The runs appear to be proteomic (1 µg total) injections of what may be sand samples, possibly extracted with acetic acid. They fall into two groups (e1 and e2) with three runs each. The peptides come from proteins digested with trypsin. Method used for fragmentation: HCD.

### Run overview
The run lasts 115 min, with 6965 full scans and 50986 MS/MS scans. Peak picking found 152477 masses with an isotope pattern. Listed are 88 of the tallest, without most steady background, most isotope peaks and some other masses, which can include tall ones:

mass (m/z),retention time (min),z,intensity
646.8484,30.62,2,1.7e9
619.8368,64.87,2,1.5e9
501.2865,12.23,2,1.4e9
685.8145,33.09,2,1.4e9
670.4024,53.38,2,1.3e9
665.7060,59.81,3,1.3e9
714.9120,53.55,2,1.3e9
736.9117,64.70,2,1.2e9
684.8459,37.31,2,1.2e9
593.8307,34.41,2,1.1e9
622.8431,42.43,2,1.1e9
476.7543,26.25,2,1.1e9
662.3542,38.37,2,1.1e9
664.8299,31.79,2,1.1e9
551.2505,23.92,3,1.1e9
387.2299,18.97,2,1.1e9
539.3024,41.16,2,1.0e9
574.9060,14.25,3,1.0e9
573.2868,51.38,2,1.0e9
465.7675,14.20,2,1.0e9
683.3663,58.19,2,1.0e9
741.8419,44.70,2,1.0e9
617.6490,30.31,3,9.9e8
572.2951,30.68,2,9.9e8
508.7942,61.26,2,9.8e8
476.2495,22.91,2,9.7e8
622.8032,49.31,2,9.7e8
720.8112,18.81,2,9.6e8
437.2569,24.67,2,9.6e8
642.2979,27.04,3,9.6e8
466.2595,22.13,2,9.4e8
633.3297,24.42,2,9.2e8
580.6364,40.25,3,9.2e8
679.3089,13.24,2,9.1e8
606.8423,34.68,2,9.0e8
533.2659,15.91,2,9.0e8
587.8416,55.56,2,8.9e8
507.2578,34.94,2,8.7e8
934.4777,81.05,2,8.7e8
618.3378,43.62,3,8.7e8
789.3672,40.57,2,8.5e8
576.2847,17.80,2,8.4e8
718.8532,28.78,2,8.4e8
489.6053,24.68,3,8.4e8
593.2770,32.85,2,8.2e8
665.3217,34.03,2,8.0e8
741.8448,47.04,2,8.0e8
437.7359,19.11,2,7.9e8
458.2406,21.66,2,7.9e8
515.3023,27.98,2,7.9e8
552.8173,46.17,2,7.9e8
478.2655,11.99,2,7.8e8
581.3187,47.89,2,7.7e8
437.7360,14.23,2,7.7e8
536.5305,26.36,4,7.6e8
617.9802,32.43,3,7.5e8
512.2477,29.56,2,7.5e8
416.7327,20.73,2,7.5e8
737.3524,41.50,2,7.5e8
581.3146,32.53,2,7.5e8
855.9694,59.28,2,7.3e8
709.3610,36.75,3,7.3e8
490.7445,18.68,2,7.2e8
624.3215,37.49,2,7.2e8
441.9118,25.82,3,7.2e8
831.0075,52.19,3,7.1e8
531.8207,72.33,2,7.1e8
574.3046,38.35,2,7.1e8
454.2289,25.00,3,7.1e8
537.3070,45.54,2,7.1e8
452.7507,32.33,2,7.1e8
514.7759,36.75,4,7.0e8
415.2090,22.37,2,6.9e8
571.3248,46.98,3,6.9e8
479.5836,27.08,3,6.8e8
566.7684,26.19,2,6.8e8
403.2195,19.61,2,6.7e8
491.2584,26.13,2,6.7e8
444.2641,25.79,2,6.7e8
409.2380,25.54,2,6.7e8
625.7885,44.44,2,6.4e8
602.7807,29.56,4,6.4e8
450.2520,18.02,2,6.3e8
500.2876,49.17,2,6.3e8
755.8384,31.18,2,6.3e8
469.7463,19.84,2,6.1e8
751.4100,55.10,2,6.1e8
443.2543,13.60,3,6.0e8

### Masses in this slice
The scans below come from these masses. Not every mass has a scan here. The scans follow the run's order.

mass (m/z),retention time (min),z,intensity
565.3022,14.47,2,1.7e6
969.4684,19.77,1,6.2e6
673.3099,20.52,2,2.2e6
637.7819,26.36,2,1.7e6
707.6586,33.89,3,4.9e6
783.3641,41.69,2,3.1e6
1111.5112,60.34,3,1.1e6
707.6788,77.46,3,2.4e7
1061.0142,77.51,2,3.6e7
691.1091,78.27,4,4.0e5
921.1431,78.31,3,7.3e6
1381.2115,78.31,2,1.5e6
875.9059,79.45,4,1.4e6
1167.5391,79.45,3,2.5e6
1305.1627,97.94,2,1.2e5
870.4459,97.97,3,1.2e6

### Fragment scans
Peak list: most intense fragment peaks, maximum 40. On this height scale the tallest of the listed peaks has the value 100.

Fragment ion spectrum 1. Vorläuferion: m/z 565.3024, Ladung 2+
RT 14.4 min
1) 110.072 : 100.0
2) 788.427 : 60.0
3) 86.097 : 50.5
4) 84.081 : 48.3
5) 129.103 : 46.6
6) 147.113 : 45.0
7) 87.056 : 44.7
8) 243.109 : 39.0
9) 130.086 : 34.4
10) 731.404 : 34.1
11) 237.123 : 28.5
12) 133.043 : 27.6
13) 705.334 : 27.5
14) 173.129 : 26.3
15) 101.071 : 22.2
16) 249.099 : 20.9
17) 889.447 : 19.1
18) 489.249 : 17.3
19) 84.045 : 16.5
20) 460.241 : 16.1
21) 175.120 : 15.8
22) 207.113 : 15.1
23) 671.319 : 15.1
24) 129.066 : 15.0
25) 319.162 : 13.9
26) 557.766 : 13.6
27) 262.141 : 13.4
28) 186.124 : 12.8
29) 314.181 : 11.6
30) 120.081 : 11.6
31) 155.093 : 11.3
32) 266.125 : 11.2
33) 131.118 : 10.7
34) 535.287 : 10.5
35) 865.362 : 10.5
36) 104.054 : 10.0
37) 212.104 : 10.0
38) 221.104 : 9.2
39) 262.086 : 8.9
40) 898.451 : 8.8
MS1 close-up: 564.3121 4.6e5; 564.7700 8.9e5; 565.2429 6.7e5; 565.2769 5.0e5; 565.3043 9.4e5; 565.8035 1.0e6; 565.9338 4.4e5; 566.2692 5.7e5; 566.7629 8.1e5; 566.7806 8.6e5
Match: GANVGPVTGTTR
How sure: confident, 99%
Assigned peaks: 788.427 = y8, 87.056 = imm. N, 243.109 = b3, 731.404 = y7, 101.071 = a2, 175.120 = y1, 129.066 = b2, 535.287 = y5

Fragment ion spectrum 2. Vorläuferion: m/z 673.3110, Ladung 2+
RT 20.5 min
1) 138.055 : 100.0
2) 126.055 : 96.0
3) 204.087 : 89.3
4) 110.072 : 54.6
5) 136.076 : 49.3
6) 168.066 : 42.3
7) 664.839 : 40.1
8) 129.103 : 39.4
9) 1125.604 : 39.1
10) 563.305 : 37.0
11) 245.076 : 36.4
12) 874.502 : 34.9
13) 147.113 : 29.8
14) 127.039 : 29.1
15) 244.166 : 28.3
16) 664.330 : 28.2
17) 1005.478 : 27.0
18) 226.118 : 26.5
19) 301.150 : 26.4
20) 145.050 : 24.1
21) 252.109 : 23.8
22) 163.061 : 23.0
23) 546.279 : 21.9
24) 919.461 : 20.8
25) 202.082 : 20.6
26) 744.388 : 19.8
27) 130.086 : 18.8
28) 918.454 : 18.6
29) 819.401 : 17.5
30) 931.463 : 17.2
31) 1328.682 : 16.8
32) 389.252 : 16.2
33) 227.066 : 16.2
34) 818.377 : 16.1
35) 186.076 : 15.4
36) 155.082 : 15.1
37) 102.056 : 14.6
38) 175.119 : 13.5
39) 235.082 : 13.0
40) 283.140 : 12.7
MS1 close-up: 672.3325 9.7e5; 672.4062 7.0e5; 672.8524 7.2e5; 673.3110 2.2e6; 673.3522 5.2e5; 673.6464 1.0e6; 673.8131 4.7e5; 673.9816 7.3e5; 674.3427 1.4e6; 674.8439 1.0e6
Match: EDLDEATAEQPK
How sure: fairly confident, 90%
Assigned peaks: 129.103 = y1-H2O, 245.076 = b2, 147.113 = y1, 244.166 = y2, 744.388 = y7, 130.086 = y1-NH3, 227.066 = b2-H2O, 102.056 = a1

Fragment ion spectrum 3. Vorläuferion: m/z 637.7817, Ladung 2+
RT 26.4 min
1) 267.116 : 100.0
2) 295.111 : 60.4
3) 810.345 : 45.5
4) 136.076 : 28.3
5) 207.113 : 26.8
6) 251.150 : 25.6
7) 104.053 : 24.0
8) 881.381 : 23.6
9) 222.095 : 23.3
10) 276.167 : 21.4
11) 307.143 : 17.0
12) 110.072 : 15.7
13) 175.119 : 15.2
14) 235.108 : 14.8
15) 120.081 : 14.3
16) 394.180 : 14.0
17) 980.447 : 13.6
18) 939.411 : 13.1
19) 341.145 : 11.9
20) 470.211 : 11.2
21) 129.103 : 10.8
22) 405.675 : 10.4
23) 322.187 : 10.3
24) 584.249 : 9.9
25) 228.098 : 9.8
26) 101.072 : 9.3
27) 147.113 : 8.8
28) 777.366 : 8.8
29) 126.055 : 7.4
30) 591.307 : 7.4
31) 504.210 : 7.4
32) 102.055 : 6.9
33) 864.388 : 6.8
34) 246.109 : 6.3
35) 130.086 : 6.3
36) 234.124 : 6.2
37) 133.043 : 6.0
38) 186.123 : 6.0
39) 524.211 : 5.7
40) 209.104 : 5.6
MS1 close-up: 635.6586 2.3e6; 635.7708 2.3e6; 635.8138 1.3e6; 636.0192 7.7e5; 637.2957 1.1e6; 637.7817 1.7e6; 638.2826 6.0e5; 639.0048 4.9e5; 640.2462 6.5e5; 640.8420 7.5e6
Match: MYVAPENYC[+57.0215]K
How sure: confident, 99%
Assigned peaks: 267.116 = a2, 295.111 = b2, 810.345 = y6, 136.076 = imm. Y, 104.053 = imm. M, 881.381 = y7, 307.143 = y2, 394.180 = b3, 980.447 = y8, 341.145 = internal PEN, 470.211 = y3, 129.103 = y1-H2O, 405.675 = y6^2, 584.249 = y4, 147.113 = y1, 504.210 = internal PENY, 102.055 = imm. E, 130.086 = y1-NH3, 133.043 = imm. C(cam)

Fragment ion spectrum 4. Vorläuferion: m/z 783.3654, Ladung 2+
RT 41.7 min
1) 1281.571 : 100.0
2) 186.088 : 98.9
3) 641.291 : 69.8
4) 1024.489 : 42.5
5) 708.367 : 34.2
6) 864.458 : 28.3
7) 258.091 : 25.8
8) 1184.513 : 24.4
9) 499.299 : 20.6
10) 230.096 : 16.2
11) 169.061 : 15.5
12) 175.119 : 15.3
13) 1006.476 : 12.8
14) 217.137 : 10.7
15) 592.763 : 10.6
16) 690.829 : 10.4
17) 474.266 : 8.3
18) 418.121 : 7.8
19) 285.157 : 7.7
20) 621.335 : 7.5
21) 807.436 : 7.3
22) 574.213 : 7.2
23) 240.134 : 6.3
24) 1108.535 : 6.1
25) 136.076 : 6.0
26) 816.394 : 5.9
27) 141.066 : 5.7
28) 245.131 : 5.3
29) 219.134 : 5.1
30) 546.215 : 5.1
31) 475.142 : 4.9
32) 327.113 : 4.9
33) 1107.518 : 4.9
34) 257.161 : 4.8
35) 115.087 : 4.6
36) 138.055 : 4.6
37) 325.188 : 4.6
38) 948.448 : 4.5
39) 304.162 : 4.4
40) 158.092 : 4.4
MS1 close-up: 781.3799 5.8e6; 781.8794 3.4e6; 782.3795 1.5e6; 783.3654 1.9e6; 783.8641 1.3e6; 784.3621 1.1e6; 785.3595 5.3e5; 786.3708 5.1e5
Match: ANVPC[+57.0215]C[+57.0215]GVSFGIER
How sure: confident, 99%
Assigned peaks: 1281.571 = y11, 186.088 = b2, 641.291 = y11^2, 1024.489 = y9, 708.367 = y6, 864.458 = y8, 258.091 = internal PC[+57.0215], 1184.513 = y10, 230.096 = internal PC[+57.0215]-CO, 169.061 = b2-NH3, 175.119 = y1, 1006.476 = y9-H2O, 592.763 = y10^2, 690.829 = y12^2, 474.266 = y4, 418.121 = internal PC[+57.0215]C[+57.0215], 285.157 = b3, 621.335 = y5, 807.436 = y7, 574.213 = internal PC[+57.0215]C[+57.0215]GV, 475.142 = internal PC[+57.0215]C[+57.0215]G, 257.161 = a3, 304.162 = y2, 158.092 = a2

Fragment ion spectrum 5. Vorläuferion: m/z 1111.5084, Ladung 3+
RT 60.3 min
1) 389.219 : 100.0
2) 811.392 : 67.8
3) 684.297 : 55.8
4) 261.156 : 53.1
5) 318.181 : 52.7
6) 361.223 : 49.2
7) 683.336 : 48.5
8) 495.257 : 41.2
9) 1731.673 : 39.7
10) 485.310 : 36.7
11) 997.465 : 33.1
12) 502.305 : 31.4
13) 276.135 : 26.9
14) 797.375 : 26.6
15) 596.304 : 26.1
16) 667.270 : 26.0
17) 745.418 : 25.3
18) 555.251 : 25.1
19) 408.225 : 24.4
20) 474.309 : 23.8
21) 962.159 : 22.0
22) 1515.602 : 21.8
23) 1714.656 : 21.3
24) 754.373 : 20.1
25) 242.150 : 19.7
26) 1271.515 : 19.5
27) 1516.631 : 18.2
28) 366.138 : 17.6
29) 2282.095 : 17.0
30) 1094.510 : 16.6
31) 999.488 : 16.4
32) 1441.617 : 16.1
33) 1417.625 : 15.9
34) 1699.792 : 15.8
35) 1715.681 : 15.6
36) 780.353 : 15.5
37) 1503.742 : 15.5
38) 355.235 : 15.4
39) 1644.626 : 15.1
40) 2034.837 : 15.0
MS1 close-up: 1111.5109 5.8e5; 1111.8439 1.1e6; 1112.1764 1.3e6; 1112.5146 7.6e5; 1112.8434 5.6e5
Match: IFGAIPQSNQEIGFVSEDEC[+57.0215]NGEGASTSFNK
How sure: confident, 99%
Assigned peaks: 389.219 = b4, 811.392 = y8, 684.297 = internal PQSNQE, 318.181 = b3, 361.223 = a4, 683.336 = y6, 495.257 = y4, 1731.673 = y16, 997.465 = y10, 502.305 = b5, 276.135 = internal FGA, 596.304 = y5, 555.251 = internal PQSNQ, 408.225 = y3, 474.309 = a5, 1515.602 = y14, 1714.656 = y16-NH3, 754.373 = y7, 242.150 = internal GAI, 2034.837 = y19

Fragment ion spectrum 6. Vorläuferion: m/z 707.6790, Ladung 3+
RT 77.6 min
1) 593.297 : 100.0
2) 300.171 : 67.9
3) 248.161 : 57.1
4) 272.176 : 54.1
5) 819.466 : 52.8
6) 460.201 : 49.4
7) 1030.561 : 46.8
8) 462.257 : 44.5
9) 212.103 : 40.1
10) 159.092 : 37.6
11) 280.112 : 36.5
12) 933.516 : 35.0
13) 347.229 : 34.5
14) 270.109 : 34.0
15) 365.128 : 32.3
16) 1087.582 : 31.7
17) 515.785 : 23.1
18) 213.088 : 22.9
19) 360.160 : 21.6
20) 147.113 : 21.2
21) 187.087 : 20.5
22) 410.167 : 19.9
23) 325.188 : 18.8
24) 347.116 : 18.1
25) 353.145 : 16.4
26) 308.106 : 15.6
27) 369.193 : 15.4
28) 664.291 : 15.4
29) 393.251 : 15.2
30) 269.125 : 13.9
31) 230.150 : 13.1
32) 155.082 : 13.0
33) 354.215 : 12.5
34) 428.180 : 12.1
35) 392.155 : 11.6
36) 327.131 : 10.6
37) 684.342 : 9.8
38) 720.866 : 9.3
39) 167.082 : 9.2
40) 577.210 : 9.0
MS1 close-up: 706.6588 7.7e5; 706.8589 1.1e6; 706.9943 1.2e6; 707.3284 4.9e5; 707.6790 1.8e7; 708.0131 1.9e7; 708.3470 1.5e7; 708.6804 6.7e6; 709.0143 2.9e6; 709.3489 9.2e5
Match: IWC[+57.0215]FGPDGTGPNLLMDVTK
How sure: confident, 99%
Assigned peaks: 593.297 = y5, 300.171 = b2, 248.161 = y2, 272.176 = a2, 819.466 = y7, 460.201 = b3, 1030.561 = y9, 462.257 = y4, 212.103 = internal PN, 159.092 = imm. W, 280.112 = internal C[+57.0215]F-CO, 933.516 = y8, 347.229 = y3, 270.109 = internal GPD, 365.128 = internal C[+57.0215]FG, 1087.582 = y10, 515.785 = y9^2, 213.088 = internal PD, 360.160 = internal LMD, 147.113 = y1, 325.188 = internal PNL, 347.116 = internal WC[+57.0215], 308.106 = internal C[+57.0215]F, 664.291 = b5, 269.125 = internal GPN, 230.150 = y2-H2O, 155.082 = internal GP, 428.180 = internal PDGTG, 327.131 = internal GPDG, 684.342 = internal PNLLMD

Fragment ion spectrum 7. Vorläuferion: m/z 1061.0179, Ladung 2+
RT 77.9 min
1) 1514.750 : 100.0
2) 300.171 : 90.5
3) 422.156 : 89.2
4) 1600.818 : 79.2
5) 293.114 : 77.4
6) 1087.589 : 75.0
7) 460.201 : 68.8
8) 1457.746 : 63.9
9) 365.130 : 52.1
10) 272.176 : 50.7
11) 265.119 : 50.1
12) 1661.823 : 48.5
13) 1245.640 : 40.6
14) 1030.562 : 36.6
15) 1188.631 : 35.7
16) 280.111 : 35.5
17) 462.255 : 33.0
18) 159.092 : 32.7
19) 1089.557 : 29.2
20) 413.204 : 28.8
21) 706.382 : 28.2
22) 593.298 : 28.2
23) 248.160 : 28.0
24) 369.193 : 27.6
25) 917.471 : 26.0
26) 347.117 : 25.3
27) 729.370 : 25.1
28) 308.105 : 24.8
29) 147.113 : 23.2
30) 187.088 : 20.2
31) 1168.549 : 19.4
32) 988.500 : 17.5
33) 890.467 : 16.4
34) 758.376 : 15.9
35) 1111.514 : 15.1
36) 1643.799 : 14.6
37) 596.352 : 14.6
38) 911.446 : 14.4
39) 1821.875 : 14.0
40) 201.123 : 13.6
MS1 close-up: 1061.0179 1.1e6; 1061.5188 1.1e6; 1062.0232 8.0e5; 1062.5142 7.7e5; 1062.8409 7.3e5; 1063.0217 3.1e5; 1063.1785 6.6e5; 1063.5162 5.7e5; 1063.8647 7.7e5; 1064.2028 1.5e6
Same neutral mass as scan 6, at another charge and at about the same time. Recurring here: that scan's b2, b3, y1, y2, y4, y5, y9 and y10.
Match: IWC[+57.0215]FGPDGTGPNLLMDVTK
How sure: confident, 99%
Assigned peaks: 1514.750 = y15, 300.171 = b2, 1087.589 = y10, 460.201 = b3, 1457.746 = y14, 365.130 = internal C[+57.0215]FG, 272.176 = a2, 1661.823 = y16, 1245.640 = y12, 1030.562 = y9, 1188.631 = y11, 280.111 = internal C[+57.0215]F-CO, 462.255 = y4, 159.092 = imm. W, 706.382 = y6, 593.298 = y5, 248.160 = y2, 347.117 = internal WC[+57.0215], 729.370 = y14^2, 308.105 = internal C[+57.0215]F, 147.113 = y1, 1643.799 = y16-H2O, 1821.875 = y17, 201.123 = internal VT
Likely co-fragmented peptide: YEEVPSEVVTAAEEWAIAK (2+, m/z 1061.03): 293.114 = b2, 422.156 = b3, 917.471 = y8, 1089.557 = y10, 1600.818 = y15

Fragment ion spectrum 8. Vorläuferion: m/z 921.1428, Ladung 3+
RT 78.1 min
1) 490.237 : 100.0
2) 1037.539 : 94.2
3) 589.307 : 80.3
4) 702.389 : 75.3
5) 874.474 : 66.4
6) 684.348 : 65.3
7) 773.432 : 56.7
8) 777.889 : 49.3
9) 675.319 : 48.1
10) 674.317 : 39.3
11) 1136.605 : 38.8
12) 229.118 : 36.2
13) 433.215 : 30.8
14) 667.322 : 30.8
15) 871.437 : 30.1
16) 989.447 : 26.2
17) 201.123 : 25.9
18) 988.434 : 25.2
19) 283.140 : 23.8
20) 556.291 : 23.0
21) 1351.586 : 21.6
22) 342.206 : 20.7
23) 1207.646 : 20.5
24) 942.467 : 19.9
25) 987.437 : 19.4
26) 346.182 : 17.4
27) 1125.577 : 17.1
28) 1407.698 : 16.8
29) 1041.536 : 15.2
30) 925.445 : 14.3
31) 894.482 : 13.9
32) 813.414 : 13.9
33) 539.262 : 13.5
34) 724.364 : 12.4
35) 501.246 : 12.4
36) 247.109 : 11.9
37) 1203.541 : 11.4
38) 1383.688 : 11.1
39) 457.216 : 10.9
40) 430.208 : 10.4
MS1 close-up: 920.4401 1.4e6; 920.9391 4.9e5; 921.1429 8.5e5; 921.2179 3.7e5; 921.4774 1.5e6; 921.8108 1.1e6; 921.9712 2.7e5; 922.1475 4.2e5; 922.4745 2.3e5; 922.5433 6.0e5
Match: WGVNVQPLSGSPANFAVYTAIVGSNGR
How sure: confident, 99%
Assigned peaks: 490.237 = y5, 1037.539 = y10, 589.307 = y6, 702.389 = y7, 874.474 = y9, 684.348 = b6, 773.432 = y8, 1136.605 = y11, 433.215 = y4, 667.322 = b6-NH3, 201.123 = internal LS, 283.140 = internal PAN, 556.291 = b5, 1207.646 = y12, 346.182 = y3, 1125.577 = b11, 1407.698 = b14, 894.482 = b8, 539.262 = b5-NH3, 501.246 = internal PANFA, 457.216 = b4, 430.208 = internal PANF

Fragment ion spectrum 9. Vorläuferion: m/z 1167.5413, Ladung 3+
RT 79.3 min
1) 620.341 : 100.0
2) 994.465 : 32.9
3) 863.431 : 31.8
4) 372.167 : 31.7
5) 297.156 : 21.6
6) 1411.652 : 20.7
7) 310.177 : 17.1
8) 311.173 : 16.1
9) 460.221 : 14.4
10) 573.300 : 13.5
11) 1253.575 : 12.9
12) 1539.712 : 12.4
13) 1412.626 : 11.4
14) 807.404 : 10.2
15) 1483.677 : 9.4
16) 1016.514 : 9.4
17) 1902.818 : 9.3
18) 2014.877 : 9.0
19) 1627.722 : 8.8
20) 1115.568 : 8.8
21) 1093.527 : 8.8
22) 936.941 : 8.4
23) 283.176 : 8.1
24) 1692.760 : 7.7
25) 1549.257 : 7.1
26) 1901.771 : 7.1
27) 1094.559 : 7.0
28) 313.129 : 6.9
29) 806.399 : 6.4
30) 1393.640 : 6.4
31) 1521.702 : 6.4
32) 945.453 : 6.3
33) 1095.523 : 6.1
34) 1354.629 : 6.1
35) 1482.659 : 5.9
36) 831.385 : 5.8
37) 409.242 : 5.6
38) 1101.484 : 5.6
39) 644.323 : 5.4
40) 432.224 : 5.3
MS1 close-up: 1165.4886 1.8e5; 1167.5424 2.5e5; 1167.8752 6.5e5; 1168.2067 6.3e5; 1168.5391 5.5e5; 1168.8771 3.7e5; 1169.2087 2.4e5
Match: NAWPQAYLSVQEVIDC[+57.0215]SGAGTC[+57.0215]VMGGEPGGVYK
How sure: confident, 99%
Assigned peaks: 620.341 = y6, 994.465 = y10, 863.431 = y9, 372.167 = b3, 297.156 = internal PQA, 1411.652 = y14, 310.177 = y2, 311.173 = internal PGGV, 460.221 = internal PQAY, 1253.575 = y12, 1539.712 = y16, 2014.877 = y20, 1093.527 = y11, 1901.771 = y19, 806.399 = y8, 1393.640 = y14-H2O, 1521.702 = y16-H2O, 1354.629 = y13, 1482.659 = y15, 831.385 = b7, 409.242 = y3, 432.224 = y9^2

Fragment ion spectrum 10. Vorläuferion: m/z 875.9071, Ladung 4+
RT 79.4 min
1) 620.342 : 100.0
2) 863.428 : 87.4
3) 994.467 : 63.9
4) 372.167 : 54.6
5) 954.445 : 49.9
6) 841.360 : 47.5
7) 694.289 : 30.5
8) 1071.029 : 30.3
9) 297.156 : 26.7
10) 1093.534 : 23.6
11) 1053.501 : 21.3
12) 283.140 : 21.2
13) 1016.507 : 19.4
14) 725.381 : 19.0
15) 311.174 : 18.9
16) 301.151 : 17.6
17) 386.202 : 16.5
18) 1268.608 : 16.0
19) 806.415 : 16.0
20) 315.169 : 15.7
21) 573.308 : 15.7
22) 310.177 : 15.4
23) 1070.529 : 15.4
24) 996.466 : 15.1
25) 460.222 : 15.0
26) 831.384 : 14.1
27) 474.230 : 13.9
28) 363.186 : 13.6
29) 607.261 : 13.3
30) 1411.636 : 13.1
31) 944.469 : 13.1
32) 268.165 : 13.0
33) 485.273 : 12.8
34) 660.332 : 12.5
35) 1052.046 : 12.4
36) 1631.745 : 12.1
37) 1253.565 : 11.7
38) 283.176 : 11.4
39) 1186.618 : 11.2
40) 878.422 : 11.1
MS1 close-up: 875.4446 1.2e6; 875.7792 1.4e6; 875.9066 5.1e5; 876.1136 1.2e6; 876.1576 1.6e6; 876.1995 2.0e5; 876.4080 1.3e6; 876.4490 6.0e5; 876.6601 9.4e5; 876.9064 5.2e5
The same neutral mass as scan 9, at another charge and at about the same time. Shared peaks include scan 9's y2, y6, y8, y9, y10, y11, y12 and y14.
Match: NAWPQAYLSVQEVIDC[+57.0215]SGAGTC[+57.0215]VMGGEPGGVYK
How sure: fairly confident, 90%
Assigned peaks: 620.342 = y6, 863.428 = y9, 994.467 = y10, 372.167 = b3, 297.156 = internal PQA, 1093.534 = y11, 311.174 = internal PGGV, 806.415 = y8, 315.169 = internal SVQ, 573.308 = internal PQAYL, 310.177 = y2, 460.222 = internal PQAY, 831.384 = b7, 1411.636 = y14, 944.469 = b8, 660.332 = internal PQAYLS, 1253.565 = y12
Likely co-fragmented peptide: VNSIAPGIIQTDFSQVLFSDESEK (3+, m/z 875.44): 301.151 = b3, 363.186 = y3, 485.273 = b5, 607.261 = y5, 694.289 = y6, 841.360 = y7, 954.445 = y8, 1268.608 = y11, 1631.745 = y14

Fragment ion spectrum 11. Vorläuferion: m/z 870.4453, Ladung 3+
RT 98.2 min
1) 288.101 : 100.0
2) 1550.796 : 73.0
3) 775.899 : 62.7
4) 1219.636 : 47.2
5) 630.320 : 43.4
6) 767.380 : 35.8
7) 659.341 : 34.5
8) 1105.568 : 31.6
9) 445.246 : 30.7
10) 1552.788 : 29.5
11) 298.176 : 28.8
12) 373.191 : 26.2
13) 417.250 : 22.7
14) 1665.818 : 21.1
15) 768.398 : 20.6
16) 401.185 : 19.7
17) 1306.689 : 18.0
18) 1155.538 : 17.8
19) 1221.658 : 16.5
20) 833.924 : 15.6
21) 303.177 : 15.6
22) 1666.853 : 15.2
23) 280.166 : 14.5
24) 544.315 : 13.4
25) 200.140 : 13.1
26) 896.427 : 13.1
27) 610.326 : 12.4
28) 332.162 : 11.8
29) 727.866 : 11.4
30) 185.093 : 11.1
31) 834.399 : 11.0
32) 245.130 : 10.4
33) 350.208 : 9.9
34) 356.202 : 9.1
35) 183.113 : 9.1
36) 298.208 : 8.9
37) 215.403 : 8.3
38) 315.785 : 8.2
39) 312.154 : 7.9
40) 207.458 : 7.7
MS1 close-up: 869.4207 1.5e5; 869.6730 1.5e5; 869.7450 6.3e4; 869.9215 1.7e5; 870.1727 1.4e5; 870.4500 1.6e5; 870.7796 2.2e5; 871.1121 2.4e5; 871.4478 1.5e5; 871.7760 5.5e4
Match: [+42.0106]-MNIPSLFVDPFSPLLEHPTEQR
How sure: fairly confident, 90%
Assigned peaks: 288.101 = b2, 1550.796 = y13, 775.899 = y13^2, 1219.636 = y10, 630.320 = y5, 767.380 = y6, 659.341 = internal PSLFVD, 1105.568 = y9-NH3, 445.246 = internal PSLF, 298.176 = internal IPS, 373.191 = a3, 1665.818 = y14, 401.185 = b3, 1306.689 = y11, 303.177 = y2, 280.166 = internal IPS-H2O, 544.315 = internal PSLFV, 896.427 = y7, 610.326 = y10^2, 332.162 = internal PFS, 185.093 = internal PS, 245.130 = internal PF, 312.154 = internal VDP

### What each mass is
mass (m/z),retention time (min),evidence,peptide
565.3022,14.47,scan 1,GANVGPVTGTTR
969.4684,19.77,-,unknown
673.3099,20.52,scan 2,EDLDEATAEQPK
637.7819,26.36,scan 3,MYVAPENYC[+57.0215]K
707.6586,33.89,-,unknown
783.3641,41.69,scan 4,ANVPC[+57.0215]C[+57.0215]GVSFGIER
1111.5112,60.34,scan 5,IFGAIPQSNQEIGFVSEDEC[+57.0215]NGEGASTSFNK
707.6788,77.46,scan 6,IWC[+57.0215]FGPDGTGPNLLMDVTK
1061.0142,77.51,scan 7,IWC[+57.0215]FGPDGTGPNLLMDVTK
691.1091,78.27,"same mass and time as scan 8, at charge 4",WGVNVQPLSGSPANFAVYTAIVGSNGR
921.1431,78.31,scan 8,WGVNVQPLSGSPANFAVYTAIVGSNGR
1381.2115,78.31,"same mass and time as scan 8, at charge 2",WGVNVQPLSGSPANFAVYTAIVGSNGR
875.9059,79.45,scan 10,NAWPQAYLSVQEVIDC[+57.0215]SGAGTC[+57.0215]VMGGEPGGVYK
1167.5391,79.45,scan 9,NAWPQAYLSVQEVIDC[+57.0215]SGAGTC[+57.0215]VMGGEPGGVYK
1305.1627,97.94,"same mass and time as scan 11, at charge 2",[+42.0106]-MNIPSLFVDPFSPLLEHPTEQR
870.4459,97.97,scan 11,[+42.0106]-MNIPSLFVDPFSPLLEHPTEQR